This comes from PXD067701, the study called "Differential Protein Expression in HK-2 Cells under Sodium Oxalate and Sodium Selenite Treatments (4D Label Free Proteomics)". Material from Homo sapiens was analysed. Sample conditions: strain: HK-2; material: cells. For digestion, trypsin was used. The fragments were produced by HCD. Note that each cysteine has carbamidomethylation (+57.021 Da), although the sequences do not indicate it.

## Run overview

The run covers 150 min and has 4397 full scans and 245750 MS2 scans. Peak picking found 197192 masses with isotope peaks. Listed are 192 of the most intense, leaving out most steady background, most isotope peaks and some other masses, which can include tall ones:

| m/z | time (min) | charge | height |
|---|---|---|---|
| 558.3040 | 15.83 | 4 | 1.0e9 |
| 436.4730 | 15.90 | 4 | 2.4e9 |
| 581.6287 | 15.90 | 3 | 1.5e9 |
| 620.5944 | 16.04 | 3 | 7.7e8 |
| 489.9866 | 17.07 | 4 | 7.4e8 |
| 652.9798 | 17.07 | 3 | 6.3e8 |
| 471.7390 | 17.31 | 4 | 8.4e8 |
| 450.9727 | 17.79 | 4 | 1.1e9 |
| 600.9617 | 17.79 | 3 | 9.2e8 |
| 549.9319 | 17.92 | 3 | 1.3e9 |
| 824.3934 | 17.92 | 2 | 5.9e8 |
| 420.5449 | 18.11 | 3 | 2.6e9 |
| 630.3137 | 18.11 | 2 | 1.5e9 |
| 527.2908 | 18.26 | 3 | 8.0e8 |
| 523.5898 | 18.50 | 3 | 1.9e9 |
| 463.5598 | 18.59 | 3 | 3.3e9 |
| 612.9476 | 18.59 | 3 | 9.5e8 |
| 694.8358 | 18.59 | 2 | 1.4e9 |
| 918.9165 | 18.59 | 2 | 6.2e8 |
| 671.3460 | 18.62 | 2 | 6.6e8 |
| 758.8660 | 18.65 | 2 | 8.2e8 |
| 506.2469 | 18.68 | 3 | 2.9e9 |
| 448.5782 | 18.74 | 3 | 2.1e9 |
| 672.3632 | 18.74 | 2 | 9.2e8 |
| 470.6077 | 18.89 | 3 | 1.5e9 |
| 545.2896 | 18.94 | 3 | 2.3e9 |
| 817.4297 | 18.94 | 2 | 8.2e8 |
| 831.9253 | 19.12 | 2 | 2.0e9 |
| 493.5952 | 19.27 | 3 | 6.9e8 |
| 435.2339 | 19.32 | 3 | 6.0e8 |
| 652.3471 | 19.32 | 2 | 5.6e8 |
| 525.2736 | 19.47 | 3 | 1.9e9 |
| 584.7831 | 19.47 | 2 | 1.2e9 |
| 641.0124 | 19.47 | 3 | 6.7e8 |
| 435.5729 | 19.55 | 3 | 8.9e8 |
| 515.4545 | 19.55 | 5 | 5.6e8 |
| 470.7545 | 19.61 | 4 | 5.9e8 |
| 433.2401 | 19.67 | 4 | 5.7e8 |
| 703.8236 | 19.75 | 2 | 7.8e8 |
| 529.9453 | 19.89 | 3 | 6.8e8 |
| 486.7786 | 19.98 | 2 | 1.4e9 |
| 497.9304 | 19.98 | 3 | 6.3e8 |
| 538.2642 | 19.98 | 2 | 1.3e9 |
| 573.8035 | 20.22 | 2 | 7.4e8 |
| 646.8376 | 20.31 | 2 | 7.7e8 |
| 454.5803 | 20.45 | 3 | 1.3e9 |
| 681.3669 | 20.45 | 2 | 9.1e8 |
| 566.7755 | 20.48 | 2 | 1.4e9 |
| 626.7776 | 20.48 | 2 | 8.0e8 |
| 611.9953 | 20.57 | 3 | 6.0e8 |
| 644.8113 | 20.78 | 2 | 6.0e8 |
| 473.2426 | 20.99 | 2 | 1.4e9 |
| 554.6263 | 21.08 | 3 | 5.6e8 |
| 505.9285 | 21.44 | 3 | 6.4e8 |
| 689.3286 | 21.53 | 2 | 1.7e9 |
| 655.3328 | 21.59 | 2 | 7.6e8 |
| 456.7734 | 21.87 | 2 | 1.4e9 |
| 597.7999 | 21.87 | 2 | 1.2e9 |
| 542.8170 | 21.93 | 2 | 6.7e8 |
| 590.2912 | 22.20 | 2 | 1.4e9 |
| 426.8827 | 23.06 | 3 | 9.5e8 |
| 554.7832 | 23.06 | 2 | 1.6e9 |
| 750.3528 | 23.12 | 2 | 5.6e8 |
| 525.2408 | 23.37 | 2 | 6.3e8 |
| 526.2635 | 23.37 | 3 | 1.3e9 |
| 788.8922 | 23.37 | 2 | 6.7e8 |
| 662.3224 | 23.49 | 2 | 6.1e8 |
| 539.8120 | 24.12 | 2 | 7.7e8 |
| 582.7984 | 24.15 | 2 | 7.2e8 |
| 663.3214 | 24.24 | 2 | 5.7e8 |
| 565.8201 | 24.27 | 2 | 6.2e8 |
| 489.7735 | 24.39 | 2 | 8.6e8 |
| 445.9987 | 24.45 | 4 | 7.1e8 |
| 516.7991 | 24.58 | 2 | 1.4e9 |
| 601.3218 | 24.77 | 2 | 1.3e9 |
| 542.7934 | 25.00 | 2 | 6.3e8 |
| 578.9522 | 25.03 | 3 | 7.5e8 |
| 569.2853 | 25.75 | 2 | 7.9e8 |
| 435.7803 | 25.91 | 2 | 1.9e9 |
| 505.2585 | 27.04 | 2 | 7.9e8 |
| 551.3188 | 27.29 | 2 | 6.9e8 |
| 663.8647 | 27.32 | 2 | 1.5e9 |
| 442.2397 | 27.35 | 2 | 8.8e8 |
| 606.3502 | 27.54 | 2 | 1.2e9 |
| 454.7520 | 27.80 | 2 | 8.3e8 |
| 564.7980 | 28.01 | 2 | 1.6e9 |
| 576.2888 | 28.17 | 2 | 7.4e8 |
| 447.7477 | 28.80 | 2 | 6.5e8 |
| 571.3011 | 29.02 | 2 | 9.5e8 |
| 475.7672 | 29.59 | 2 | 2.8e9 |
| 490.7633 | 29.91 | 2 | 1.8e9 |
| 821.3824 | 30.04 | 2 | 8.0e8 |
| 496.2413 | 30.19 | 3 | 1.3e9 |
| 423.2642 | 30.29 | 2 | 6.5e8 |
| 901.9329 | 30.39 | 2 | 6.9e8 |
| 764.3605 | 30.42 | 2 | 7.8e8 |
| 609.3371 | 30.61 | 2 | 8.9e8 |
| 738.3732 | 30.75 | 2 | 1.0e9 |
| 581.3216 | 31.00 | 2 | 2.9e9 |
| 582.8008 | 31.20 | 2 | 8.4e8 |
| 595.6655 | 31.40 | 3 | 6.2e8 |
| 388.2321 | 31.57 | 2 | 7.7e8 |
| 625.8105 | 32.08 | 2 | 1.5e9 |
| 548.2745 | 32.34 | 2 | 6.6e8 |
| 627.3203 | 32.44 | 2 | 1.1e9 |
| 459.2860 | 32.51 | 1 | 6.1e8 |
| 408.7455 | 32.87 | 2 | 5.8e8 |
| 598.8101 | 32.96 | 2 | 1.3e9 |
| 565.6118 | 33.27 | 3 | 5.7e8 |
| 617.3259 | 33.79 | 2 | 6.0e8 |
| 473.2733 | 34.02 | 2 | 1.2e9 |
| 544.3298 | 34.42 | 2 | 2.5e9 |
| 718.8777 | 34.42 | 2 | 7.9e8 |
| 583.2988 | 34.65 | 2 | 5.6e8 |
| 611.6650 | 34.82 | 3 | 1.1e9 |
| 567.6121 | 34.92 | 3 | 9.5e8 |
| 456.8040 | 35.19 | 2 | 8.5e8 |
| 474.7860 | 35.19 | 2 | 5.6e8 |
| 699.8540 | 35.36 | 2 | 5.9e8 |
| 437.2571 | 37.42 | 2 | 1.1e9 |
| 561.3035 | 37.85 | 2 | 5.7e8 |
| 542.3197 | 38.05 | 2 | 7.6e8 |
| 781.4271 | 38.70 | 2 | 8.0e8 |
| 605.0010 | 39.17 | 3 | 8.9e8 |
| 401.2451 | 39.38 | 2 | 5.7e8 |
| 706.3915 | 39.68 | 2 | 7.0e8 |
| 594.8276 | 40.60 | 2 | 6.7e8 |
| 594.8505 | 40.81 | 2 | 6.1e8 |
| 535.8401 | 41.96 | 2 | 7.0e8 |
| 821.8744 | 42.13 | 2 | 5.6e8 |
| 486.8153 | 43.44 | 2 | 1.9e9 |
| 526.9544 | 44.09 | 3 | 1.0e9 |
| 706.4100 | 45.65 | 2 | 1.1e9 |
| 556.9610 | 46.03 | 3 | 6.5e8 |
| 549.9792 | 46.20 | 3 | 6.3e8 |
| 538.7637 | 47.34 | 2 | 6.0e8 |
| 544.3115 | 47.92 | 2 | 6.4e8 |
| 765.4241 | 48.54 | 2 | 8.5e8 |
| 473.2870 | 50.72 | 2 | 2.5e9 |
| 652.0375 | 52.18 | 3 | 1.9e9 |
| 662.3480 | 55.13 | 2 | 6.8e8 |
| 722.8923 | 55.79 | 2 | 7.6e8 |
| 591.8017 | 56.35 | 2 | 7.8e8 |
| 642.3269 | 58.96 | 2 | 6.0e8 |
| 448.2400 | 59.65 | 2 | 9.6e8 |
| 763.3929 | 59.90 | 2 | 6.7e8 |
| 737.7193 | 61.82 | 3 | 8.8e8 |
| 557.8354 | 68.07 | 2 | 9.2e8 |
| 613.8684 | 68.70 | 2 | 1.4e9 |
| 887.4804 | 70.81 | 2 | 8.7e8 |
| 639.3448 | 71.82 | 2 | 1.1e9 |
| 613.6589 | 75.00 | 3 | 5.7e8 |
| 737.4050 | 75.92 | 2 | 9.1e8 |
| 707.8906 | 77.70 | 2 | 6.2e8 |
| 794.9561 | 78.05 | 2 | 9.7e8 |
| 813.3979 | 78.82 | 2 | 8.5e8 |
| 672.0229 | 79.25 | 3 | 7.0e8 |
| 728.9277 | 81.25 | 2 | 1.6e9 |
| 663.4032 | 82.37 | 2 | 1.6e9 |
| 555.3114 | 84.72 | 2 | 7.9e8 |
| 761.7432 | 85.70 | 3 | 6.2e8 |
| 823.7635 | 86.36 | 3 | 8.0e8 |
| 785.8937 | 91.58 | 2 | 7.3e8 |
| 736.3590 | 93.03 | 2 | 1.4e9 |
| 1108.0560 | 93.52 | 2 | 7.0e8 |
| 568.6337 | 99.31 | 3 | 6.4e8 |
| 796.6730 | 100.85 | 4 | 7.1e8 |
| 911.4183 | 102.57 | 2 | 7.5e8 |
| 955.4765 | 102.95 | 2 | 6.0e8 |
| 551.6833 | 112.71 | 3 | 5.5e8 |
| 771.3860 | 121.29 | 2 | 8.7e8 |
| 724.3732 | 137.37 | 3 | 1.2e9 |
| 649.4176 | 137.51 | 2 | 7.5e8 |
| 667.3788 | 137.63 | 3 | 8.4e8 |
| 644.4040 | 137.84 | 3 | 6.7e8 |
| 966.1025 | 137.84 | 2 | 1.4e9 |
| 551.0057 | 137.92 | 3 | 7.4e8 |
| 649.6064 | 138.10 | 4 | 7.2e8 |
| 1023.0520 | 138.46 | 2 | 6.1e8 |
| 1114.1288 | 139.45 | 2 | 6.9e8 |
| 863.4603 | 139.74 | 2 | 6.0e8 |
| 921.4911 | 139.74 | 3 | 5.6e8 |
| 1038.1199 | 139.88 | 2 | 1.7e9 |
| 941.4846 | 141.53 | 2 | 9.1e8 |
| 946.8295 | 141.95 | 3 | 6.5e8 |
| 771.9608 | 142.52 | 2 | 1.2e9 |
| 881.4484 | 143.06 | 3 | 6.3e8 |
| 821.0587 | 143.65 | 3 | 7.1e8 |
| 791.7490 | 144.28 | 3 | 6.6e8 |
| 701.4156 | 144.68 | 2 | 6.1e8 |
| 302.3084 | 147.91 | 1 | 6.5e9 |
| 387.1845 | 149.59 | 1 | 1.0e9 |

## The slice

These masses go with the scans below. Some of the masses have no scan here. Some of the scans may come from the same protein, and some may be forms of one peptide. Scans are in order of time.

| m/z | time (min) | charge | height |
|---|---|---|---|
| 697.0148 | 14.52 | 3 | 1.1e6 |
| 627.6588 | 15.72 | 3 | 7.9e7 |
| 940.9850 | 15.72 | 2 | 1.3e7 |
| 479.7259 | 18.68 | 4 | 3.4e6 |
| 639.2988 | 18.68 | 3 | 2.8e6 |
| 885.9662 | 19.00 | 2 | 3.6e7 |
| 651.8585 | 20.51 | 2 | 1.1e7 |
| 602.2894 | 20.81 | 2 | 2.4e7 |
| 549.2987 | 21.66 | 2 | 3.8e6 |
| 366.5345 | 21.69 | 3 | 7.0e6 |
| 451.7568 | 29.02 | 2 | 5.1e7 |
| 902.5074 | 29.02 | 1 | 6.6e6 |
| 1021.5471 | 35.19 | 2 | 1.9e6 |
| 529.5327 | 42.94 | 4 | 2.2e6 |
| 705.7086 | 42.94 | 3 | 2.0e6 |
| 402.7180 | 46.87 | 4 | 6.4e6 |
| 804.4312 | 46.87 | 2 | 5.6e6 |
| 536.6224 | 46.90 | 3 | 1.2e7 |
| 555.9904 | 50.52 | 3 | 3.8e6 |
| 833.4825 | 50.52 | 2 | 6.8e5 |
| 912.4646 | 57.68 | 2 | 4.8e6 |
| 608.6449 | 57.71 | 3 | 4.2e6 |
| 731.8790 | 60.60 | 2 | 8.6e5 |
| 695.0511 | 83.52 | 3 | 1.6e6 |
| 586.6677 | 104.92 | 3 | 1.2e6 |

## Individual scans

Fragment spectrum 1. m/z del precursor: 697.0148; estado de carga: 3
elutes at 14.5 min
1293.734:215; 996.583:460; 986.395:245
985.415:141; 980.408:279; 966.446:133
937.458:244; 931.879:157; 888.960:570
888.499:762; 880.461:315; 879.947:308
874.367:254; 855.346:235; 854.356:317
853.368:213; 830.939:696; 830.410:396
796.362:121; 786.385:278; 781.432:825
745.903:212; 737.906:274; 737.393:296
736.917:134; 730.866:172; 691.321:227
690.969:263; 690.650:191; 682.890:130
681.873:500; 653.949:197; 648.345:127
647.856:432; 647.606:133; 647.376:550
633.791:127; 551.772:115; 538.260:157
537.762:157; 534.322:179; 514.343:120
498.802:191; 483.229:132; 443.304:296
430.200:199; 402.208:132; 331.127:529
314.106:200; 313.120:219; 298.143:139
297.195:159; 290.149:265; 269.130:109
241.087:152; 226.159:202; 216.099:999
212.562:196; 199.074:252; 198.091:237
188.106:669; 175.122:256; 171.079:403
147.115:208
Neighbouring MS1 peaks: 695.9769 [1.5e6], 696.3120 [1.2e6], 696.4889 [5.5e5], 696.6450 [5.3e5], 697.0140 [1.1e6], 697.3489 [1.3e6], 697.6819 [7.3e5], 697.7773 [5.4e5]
Ion assignments: 147.115 = y1 +K, 443.304 = y4 +PAK, 514.343 = y5 +A, 996.583 = y9, 498.802 = y9++, 534.322 = y10++ +A, 1293.734 = y12 +PE, 647.376 = y12++, 730.866 = y13++ +S(+79.97), 830.410 = y15++ +AQ, 879.947 = y16++ +V, 937.458 = y17++ +D, 216.099 = b2 +NT, 331.127 = b3 +D, 430.200 = b4 +V, 681.873 = y13-H3PO4++, 745.903 = y14-H3PO4++, 786.385 = y14-NH3++, 781.432 = y15-H3PO4++, 830.939 = y16-H3PO4++, 198.091 = b2-H2O, 199.074 = b2-NH3, 313.120 = b3-H2O, 314.106 = b3-NH3, 483.229 = b5-H2O, 188.106 = a2, 691.321 = precursor-NH3+++, 226.159 = int. PK, 297.195 = int. APK, 298.143 = int. PEA
Call: NTDVAQS(+79.97)PEAPKQEAPAKK (prob. 99%)

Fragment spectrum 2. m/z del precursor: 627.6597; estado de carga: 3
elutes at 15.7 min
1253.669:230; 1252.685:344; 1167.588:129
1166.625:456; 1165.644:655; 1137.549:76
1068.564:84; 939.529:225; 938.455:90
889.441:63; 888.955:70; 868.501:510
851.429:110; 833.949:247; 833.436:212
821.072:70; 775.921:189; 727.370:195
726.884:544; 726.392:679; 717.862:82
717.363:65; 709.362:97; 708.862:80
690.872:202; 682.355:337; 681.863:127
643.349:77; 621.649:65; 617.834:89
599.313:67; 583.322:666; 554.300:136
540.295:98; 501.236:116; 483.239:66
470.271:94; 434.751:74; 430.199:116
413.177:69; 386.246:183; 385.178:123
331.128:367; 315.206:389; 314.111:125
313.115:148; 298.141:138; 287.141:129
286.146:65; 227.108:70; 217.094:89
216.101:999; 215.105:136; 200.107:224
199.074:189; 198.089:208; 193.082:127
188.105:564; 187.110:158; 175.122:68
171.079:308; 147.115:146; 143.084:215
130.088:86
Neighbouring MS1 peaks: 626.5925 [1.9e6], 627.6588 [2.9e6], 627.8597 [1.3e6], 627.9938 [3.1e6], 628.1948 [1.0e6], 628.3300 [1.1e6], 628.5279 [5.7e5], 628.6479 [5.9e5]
Against scan 1, this peptide measures about 208.07 Da lighter. Recurring here: that scan's b2, b3, b4 and y1. Shifted by that mass, divided by the ion's charge: scan 1's y15++ to 726.392 (y14++ here), y16++ to 775.921 (y15++ here), y17++ to 833.436 (y16++ here).
Ion assignments: 147.115 = y1 +K, 315.206 = y3 +PA, 386.246 = y4 +A, 643.349 = y6 +QE, 868.501 = y8 +PK, 434.751 = y8++, 939.529 = y9 +A, 470.271 = y9++, 1165.644 = y11 +PE, 583.322 = y11++, 1252.685 = y12 +S, 690.872 = y13++ +Q, 726.392 = y14++ +A, 775.921 = y15++ +V, 833.436 = y16++ +D, 216.101 = b2 +NT, 331.128 = b3 +D, 430.199 = b4 +V, 501.236 = b5 +A, 130.088 = y1-NH3, 617.834 = y12-H2O++, 681.863 = y13-H2O++, 682.355 = y13-NH3++, 198.089 = b2-H2O, 199.074 = b2-NH3, 313.115 = b3-H2O, 413.177 = b4-NH3, 188.105 = a2, 621.649 = precursor-H2O+++, 187.110 = int. DV-CO, 200.107 = int. AQ, 215.105 = int. DV, 227.108 = int. PE, 286.146 = int. DVA, 298.141 = int. PEA, 385.178 = int. SPEA, 554.300 = int. PKQEA
Call: NTDVAQSPEAPKQEAPAK (prob. 99%)

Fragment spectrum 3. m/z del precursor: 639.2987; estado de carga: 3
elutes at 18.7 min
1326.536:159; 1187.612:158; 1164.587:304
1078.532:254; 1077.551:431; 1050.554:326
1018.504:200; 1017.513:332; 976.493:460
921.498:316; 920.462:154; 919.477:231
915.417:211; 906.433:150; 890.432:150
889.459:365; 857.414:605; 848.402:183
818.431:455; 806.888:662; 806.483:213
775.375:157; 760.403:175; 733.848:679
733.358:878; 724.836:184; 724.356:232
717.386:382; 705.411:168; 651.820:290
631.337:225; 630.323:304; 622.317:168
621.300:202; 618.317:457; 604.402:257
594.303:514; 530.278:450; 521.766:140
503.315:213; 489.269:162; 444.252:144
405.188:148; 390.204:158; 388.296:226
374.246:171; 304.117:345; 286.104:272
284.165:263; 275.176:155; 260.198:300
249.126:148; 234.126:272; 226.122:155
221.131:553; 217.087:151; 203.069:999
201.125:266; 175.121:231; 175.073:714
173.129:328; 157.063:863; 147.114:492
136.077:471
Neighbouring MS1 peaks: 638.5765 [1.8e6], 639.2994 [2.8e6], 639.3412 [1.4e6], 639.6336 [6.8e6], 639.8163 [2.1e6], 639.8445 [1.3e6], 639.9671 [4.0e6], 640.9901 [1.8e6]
Ion assignments: 147.114 = y1 +K, 260.198 = y2 +L, 388.296 = y3 +K, 705.411 = y6 +TTD, 806.483 = y7 +T, 921.498 = y8 +D, 1050.554 = y9 +E, 1187.612 = y10 +H, 594.303 = y10++, 651.820 = y11++ +D, 733.358 = y12++ +Y, 806.888 = y13++ +F, 857.414 = y14++ +T, 203.069 = b2 +SD, 304.117 = b3 +T, 724.356 = y12-H2O++, 724.836 = y12-NH3++, 848.402 = y14-H2O++, 286.104 = b3-H2O, 175.073 = a2, 136.077 = imm Y
Call: SDTFYDHEDTTTDKLK (prob. 99%)

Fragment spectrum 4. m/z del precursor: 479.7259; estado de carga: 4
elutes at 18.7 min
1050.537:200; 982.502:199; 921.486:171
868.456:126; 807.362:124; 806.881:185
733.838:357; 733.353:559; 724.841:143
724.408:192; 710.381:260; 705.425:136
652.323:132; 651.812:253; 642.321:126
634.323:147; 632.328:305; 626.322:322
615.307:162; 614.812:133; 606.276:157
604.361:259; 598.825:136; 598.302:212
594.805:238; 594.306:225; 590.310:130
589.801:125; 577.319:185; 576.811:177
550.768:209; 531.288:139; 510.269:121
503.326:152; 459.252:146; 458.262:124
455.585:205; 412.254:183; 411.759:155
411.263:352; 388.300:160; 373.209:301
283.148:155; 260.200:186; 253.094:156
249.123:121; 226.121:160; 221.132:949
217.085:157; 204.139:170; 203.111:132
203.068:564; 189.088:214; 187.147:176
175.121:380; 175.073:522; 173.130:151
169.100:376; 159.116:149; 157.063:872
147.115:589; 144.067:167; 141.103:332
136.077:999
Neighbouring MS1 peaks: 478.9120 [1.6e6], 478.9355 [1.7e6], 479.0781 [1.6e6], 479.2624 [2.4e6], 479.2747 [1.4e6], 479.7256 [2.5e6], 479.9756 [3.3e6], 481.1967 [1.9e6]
The same neutral mass as scan 3, in a different charge state and at about the same time. Shared peaks include that scan's y3, y6, y8, y9, y10++, y11++, y12++ and y13++.
Ion assignments: 147.115 = y1 +K, 260.200 = y2 +L, 388.300 = y3 +K, 503.326 = y4 +D, 604.361 = y5 +T, 705.425 = y6 +T, 921.486 = y8 +DT, 1050.537 = y9 +E, 594.306 = y10++ +H, 651.812 = y11++ +D, 733.353 = y12++ +Y, 806.881 = y13++ +F, 203.068 = b2 +SD, 724.841 = y12-NH3++, 175.073 = a2, 136.077 = imm Y, 594.805 = y10++ iso1
Call: SDTFYDHEDTTTDKLK (prob. 99%)

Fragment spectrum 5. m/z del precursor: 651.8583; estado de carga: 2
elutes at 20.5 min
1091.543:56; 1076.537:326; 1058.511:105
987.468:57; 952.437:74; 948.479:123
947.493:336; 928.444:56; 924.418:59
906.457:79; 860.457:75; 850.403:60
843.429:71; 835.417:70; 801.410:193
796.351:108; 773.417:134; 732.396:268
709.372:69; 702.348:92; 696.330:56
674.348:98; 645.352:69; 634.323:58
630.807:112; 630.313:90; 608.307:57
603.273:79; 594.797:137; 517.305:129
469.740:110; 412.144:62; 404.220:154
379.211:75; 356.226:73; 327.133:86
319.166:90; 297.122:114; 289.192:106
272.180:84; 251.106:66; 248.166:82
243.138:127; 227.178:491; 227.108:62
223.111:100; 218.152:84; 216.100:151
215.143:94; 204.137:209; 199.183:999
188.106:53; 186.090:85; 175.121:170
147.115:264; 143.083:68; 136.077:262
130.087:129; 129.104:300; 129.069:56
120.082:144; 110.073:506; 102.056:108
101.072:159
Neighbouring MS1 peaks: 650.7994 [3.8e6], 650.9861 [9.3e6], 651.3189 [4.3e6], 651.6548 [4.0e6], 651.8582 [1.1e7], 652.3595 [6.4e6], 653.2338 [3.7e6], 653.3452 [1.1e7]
Ion assignments: 147.115 = y1 +K, 218.152 = y2 +A, 289.192 = y3 +A, 404.220 = y4 +D, 517.305 = y5 +L, 732.396 = y7 +SQ, 860.457 = y8 +Q, 947.493 = y9 +S, 1076.537 = y10 +E, 227.178 = b2 +LL, 356.226 = b3 +E, 129.104 = y1-H2O, 130.087 = y1-NH3, 843.429 = y8-NH3, 199.183 = a2, 101.072 = imm Q, 102.056 = imm E
Call: LLESQSQLDAAK (prob. 99%)

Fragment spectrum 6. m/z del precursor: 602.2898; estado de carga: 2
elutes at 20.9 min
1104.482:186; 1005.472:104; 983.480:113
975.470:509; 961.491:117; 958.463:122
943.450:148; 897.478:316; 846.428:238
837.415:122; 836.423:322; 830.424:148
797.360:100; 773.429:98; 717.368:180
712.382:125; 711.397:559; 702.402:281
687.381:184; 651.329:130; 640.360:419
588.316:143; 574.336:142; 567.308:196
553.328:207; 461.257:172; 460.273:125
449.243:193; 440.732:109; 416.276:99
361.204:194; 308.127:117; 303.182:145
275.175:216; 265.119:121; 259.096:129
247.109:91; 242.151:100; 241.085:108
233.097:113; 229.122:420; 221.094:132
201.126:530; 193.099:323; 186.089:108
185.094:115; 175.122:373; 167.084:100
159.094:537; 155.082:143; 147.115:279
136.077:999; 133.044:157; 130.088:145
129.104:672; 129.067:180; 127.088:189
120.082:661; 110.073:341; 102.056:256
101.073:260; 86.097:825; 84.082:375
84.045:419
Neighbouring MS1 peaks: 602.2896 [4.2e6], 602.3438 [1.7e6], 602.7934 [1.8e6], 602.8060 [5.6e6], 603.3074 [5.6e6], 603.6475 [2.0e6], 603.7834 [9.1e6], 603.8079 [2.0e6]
Ion assignments: 175.122 = y1 +R, 361.204 = y2 +W, 460.273 = y3 +V, 717.368 = y5 +EQ, 846.428 = y6 +E, 975.470 = y7 +E, 229.122 = b2 +VE, 201.126 = a2, 84.045 = imm E-H2O, 101.073 = imm Q, 102.056 = imm E, 159.094 = imm W
Call: VEEEEQVWR (prob. 90%)

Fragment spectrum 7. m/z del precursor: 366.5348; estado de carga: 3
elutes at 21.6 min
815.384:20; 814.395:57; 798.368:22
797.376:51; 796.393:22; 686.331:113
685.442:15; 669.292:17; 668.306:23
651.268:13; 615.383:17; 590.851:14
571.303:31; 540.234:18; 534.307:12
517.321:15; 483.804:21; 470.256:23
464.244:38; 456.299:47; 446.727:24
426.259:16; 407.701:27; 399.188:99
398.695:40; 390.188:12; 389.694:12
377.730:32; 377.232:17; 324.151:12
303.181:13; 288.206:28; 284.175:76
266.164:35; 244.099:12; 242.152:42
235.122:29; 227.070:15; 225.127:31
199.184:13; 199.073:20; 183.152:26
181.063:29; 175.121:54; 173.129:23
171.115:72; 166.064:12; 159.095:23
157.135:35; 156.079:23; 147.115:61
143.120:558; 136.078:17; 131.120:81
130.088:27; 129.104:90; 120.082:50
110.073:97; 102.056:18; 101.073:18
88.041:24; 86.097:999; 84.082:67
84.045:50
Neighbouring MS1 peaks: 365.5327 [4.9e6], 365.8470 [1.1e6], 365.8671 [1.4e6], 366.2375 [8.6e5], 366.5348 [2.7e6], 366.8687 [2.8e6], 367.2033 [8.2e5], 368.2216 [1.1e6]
Ion assignments: 147.115 = y1 +K, 284.175 = y2 +H, 470.256 = y3 +W, 571.303 = y4 +T, 686.331 = y5 +D, 814.395 = y6 +Q, 407.701 = y6++, 464.244 = y7++ +I, 171.115 = b2 +GI, 129.104 = y1-H2O, 130.088 = y1-NH3, 266.164 = y2-H2O, 398.695 = y6-H2O++, 399.188 = y6-NH3++, 143.120 = a2, 242.152 = int. IQ, 324.151 = int. WH, 84.045 = imm Q-NH3, 84.082 = imm K-NH3, 86.097 = imm L/I, 88.041 = imm D, 101.073 = imm Q, 110.073 = imm H, 159.095 = imm W
Call: GIIQDTWHK (prob. 99%)

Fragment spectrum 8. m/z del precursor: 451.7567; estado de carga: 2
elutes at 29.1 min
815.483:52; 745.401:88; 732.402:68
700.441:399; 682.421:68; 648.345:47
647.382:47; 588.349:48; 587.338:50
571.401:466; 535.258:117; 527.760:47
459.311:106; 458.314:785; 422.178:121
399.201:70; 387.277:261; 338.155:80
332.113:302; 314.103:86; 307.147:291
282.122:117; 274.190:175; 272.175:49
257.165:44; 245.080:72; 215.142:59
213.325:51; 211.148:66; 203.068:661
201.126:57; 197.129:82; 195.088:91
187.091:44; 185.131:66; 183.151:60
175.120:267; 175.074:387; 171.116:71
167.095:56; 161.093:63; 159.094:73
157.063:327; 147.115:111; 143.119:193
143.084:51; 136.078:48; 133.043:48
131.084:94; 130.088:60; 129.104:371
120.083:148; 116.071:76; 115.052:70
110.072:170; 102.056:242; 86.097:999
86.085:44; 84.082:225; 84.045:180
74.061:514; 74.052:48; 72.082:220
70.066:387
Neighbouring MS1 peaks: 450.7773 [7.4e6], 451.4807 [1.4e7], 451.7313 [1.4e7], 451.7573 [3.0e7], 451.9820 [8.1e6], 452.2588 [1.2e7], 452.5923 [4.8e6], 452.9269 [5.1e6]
Ion assignments: 175.120 = y1 +R, 274.190 = y2 +V, 387.277 = y3 +L, 458.314 = y4 +A, 571.401 = y5 +L, 700.441 = y6 +E, 203.068 = b2 +SD, 332.113 = b3 +E, 257.165 = y2-NH3, 314.103 = b3-H2O, 175.074 = a2, 185.131 = int. LA, 245.080 = int. DE, 72.082 = imm V, 84.045 = imm E-H2O, 86.097 = imm L/I, 102.056 = imm E
Call: SDELALVR (prob. 99%)

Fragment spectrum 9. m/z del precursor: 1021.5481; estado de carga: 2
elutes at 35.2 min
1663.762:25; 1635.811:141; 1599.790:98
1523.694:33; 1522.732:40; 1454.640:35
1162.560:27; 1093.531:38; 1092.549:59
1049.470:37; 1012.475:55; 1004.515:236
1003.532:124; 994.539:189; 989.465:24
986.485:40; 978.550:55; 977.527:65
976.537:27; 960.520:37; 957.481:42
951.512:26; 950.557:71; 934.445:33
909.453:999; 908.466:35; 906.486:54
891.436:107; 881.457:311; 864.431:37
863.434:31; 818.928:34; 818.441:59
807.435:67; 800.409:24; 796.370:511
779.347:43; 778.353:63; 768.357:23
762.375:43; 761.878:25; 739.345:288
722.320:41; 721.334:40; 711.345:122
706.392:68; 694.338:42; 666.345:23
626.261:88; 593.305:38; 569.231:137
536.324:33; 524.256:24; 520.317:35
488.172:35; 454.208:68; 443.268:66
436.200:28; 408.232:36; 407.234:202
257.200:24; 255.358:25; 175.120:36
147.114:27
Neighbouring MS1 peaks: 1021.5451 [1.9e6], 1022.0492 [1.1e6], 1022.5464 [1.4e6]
Ion assignments: 147.114 = y1 +K, 407.234 = y3 +PY, 520.317 = y4 +L, 950.557 = y8, 1599.790 = y15, 800.409 = y15++, 957.481 = y18++ +KGE, 257.200 = b2 +KK, 443.268 = b4 +GE, 906.486 = b9, 977.527 = b10 +A, 1092.549 = b11 +D, 1522.732 = b15, 761.878 = b15++, 1635.811 = b16 +L, 818.441 = b16++, 666.345 = y5-NH3, 762.375 = b15++ iso1
Call: KKGEPGPPDADGPLYLPYK (prob. 90%)

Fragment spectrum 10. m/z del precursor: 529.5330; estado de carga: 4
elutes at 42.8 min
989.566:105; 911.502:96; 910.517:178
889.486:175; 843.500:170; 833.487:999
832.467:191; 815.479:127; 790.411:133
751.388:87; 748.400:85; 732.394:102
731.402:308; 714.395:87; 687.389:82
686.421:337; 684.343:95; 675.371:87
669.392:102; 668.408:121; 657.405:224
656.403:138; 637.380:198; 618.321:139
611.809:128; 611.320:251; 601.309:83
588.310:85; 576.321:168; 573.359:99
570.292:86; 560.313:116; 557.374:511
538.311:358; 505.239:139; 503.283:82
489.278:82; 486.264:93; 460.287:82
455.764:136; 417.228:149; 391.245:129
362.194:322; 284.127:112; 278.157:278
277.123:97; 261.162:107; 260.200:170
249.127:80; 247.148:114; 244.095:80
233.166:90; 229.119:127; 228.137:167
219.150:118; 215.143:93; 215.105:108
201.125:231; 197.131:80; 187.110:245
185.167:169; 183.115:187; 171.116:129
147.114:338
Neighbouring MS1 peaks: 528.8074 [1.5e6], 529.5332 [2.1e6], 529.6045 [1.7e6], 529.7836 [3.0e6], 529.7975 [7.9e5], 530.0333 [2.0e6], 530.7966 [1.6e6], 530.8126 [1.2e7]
Ion assignments: 147.114 = y1 +K, 278.157 = y2 +M, 391.245 = y3 +L, 538.311 = y4 +F, 637.380 = y5 +V, 489.278 = b9++, 611.320 = b11++ +ED, 576.321 = b5-NH3, 889.486 = b8-NH3, 185.167 = a2, 486.264 = int. DKEL
Call: LVHDKELAAEDEQVFLMK (prob. 90%)

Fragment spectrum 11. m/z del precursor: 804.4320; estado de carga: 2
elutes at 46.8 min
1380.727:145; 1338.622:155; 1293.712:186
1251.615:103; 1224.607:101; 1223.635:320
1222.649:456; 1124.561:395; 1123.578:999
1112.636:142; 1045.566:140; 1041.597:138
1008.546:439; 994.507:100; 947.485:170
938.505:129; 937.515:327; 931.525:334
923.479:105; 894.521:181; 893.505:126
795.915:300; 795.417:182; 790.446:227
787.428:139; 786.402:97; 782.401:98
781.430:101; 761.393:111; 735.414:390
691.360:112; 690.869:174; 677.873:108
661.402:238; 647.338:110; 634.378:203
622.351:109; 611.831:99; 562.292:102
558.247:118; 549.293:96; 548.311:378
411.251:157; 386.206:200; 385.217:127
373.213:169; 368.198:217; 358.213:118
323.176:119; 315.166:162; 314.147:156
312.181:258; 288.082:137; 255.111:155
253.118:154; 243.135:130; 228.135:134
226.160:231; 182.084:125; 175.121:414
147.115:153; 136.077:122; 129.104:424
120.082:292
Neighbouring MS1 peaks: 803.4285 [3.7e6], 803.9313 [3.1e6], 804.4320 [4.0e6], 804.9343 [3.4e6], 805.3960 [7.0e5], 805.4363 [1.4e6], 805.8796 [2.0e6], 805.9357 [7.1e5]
Ion assignments: 175.121 = y1 +R, 312.181 = y2 +H, 411.251 = y3 +V, 548.311 = y4 +H, 661.402 = y5 +I, 790.446 = y6 +E, 937.515 = y7 +F, 1008.546 = y8 +A, 1123.578 = y9 +D, 562.292 = y9++, 1222.649 = y10 +V, 611.831 = y10++, 647.338 = y11++ +A, 1380.727 = y12 +S, 690.869 = y12++, 228.135 = b3 +GGL, 315.166 = b4 +S, 386.206 = b5 +A, 368.198 = b5-H2O, 358.213 = a5, 795.417 = precursor-H2O++, 795.915 = precursor-NH3++, 243.135 = int. EI, 120.082 = imm F
Call: GGLSAVDAFEIHVHR (prob. 99%)

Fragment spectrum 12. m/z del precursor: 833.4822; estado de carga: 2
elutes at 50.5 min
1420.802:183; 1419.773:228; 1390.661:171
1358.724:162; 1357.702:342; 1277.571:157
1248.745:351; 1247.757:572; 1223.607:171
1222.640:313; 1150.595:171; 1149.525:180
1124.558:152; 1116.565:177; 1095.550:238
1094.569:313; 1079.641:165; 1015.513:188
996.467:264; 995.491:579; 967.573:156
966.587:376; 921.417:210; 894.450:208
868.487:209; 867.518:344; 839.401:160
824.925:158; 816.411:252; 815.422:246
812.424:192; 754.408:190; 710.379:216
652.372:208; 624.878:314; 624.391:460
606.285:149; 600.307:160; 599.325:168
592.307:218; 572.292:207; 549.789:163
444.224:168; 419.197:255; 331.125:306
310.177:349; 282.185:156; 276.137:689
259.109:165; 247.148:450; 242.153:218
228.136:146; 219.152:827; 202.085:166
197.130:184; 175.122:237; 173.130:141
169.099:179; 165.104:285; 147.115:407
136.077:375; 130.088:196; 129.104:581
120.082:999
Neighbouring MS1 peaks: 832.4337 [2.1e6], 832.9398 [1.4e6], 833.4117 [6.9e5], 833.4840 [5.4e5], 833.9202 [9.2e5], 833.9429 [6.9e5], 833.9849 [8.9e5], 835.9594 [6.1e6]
Ion assignments: 147.115 = y1 +K, 754.408 = y6, 867.518 = y7 +L, 966.587 = y8 +V, 1079.641 = y9 +L, 1247.757 = y11 +PA, 624.391 = y11++, 1419.773 = y13 +GD, 247.148 = b2 +FV, 419.197 = b4 +GD, 129.104 = y1-H2O, 130.088 = y1-NH3, 1124.558 = b11-NH3, 219.152 = a2, 282.185 = int. PAL, 120.082 = imm F
Call: FVGDPALVLNDIHKK (prob. 99%)

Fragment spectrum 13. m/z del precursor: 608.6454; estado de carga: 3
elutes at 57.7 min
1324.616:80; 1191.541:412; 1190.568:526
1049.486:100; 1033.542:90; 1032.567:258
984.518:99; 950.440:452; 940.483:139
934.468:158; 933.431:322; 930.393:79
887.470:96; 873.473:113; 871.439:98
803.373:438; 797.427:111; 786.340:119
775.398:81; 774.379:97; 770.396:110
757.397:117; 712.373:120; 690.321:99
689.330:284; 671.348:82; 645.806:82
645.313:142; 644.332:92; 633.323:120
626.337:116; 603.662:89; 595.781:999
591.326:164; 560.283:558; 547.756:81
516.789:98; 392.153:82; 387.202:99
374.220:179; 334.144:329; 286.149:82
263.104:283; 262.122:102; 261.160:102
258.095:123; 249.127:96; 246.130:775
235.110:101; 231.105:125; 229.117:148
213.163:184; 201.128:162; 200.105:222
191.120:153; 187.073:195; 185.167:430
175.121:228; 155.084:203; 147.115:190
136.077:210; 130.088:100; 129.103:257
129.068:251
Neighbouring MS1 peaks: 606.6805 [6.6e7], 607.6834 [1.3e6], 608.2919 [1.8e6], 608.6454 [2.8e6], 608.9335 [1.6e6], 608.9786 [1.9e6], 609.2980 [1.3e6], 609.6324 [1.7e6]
Ion assignments: 175.121 = y1 +R, 374.220 = y3 +AQ, 560.283 = y5 +GE, 689.330 = y6 +E, 803.373 = y7 +N, 950.440 = y8 +F, 1324.616 = y12, 213.163 = b2 +LV, 775.398 = b8, 286.149 = y2-NH3, 786.340 = y7-NH3, 933.431 = y8-NH3, 757.397 = b8-H2O, 185.167 = a2
Call: LVSTVGSMVFNEGEAQR (prob. 99%)

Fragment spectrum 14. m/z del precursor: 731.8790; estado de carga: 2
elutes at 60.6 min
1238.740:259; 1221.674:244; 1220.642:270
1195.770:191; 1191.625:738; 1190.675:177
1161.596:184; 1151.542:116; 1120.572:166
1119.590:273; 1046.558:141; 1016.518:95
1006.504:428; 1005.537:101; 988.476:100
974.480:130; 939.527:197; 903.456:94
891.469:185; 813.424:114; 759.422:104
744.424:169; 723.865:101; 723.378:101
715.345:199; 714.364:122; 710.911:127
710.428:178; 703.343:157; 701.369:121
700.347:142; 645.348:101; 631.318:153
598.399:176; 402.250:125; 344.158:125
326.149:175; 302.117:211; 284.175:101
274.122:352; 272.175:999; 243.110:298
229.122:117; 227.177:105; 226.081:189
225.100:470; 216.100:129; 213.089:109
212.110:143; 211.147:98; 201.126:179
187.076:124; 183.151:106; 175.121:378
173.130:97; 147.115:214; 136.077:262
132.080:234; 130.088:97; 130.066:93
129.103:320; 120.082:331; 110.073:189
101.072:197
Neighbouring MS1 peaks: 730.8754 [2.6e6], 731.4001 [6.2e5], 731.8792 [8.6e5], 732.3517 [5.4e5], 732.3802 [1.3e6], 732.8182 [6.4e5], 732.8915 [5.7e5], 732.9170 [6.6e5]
Ion assignments: 175.121 = y1 +R, 402.250 = y3 +NI, 631.318 = y5 +ND, 891.469 = y7 +FL, 1006.504 = y8 +D, 1119.590 = y9 +I, 1220.642 = y10 +T, 243.110 = b2 +NQ, 344.158 = b3 +T, 988.476 = y8-H2O, 225.100 = b2-H2O, 226.081 = b2-NH3, 326.149 = b3-H2O, 101.072 = imm Q, 120.082 = imm F
Call: NQTIDFLNDNIR (prob. 99%)

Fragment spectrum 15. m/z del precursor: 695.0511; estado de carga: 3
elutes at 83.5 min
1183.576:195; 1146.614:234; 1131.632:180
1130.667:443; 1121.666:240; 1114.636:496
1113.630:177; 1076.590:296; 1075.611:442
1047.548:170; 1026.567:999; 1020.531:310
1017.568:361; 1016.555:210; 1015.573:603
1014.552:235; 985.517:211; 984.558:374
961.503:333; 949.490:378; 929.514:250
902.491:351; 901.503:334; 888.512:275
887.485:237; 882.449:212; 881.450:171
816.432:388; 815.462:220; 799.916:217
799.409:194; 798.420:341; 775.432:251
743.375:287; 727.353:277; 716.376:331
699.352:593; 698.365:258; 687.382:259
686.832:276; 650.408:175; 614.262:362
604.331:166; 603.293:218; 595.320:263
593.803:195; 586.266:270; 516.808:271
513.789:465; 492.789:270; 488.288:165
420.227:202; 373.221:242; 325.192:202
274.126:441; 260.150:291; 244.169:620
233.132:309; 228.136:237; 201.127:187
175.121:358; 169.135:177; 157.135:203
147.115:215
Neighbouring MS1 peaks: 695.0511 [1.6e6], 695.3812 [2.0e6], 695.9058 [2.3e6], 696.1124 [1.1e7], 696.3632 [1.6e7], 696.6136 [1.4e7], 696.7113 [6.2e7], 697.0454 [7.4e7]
Ion assignments: 175.121 = y1 +R, 488.288 = y4 +AIE, 593.803 = y11++, 985.517 = y18++, 1026.567 = b9, 513.789 = b9++, 698.365 = b13++, 798.420 = b15++ +SL, 157.135 = a2
Call: IADINLRTEPSANSLAIER (prob. 90%)

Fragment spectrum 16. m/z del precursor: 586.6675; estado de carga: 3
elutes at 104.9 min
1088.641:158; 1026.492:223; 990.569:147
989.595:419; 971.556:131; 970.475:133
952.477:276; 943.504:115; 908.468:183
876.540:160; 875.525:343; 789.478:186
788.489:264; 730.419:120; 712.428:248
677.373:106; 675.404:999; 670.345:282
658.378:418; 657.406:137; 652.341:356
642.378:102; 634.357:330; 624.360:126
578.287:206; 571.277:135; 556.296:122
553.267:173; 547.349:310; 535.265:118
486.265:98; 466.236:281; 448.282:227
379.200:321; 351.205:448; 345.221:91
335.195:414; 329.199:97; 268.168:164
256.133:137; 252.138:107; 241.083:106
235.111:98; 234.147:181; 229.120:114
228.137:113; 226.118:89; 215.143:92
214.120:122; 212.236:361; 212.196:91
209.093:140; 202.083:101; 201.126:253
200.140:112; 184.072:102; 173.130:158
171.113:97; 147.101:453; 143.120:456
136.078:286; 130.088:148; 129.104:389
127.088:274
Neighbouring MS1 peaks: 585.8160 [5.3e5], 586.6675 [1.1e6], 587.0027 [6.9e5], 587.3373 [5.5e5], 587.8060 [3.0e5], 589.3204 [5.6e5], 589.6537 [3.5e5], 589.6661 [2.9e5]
Ion assignments: 234.147 = y2 +SK, 335.195 = y3 +T, 448.282 = y4 +L, 547.349 = y5 +V, 675.404 = y6 +Q, 788.489 = y7 +I, 875.525 = y8 +S, 1088.641 = y10 +VN, 571.277 = b6, 670.345 = b7 +V, 970.475 = b10 +VNS, 129.104 = y1-H2O, 130.088 = y1-NH3, 657.406 = y6-H2O, 658.378 = y6-NH3, 329.199 = y6-H2O++, 971.556 = y9-H2O, 209.093 = b2-H2O, 379.200 = b4-H2O, 466.236 = b5-H2O, 553.267 = b6-H2O, 652.341 = b7-H2O, 952.477 = b10-H2O, 143.120 = int. AV-CO, 171.113 = int. AV, 173.130 = int. SI-CO, 184.072 = int. NS-H2O, 200.140 = int. QV-CO, 201.126 = int. SI, 202.083 = int. NS, 214.120 = int. VN, 215.143 = int. LT, 228.137 = int. QV, 268.168 = int. PAV
Call: EPAVSSVVNSIQVLTSK (prob. 99%)

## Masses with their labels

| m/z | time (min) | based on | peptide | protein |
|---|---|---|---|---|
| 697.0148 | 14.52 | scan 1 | NTDVAQS(+79.97)PEAPKQEAPAKK | RRBP1 |
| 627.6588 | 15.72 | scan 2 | NTDVAQSPEAPKQEAPAK | RRBP1 |
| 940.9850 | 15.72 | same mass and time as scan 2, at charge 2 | NTDVAQSPEAPKQEAPAK | RRBP1 |
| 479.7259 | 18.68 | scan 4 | SDTFYDHEDTTTDKLK | DAG1 |
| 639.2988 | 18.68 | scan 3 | SDTFYDHEDTTTDKLK | DAG1 |
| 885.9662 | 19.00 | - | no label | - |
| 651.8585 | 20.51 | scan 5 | LLESQSQLDAAK | RRBP1 |
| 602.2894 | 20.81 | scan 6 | VEEEEQVWR | RRBP1 |
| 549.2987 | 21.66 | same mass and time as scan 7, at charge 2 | GIIQDTWHK | RRBP1 |
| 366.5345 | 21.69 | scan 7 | GIIQDTWHK | RRBP1 |
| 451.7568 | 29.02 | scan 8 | SDELALVR | RRBP1 |
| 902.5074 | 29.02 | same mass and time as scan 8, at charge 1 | SDELALVR | RRBP1 |
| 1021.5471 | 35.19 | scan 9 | KKGEPGPPDADGPLYLPYK | RRBP1 |
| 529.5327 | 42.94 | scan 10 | LVHDKELAAEDEQVFLMK | DYNC1LI2 |
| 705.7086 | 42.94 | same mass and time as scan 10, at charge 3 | LVHDKELAAEDEQVFLMK | DYNC1LI2 |
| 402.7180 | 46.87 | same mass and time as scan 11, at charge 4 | GGLSAVDAFEIHVHR | DAG1 |
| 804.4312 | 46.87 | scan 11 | GGLSAVDAFEIHVHR | DAG1 |
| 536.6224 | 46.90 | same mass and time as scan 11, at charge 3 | GGLSAVDAFEIHVHR | DAG1 |
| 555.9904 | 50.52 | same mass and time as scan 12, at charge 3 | FVGDPALVLNDIHKK | DAG1 |
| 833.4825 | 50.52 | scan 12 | FVGDPALVLNDIHKK | DAG1 |
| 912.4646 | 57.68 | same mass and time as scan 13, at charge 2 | LVSTVGSMVFNEGEAQR | RRBP1 |
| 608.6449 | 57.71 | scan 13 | LVSTVGSMVFNEGEAQR | RRBP1 |
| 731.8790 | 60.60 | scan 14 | NQTIDFLNDNIR | TSPAN15 |
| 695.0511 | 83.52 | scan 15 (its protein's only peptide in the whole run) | IADINLRTEPSANSLAIER | FAM227A (rests on one peptide) |
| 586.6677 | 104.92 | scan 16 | EPAVSSVVNSIQVLTSK | RRBP1 |

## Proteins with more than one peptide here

- Scans 1, 2, 5, 6, 7, 8, 9, 13 and 16: 9 peptides of Ribosome-binding protein 1 (RRBP1, Q9P2E9). These scans cover residues 150-166, 609-627, 633-651, 653-669, 679-687, 1149-1157, 1230-1241 and 1248-1255 of its 1410 residues.
- Scans 3, 4, 11 and 12: 3 peptides of Dystroglycan 1 (DAG1, Q14118). These scans cover residues 520-535, 583-597 and 612-626 of its 895 residues.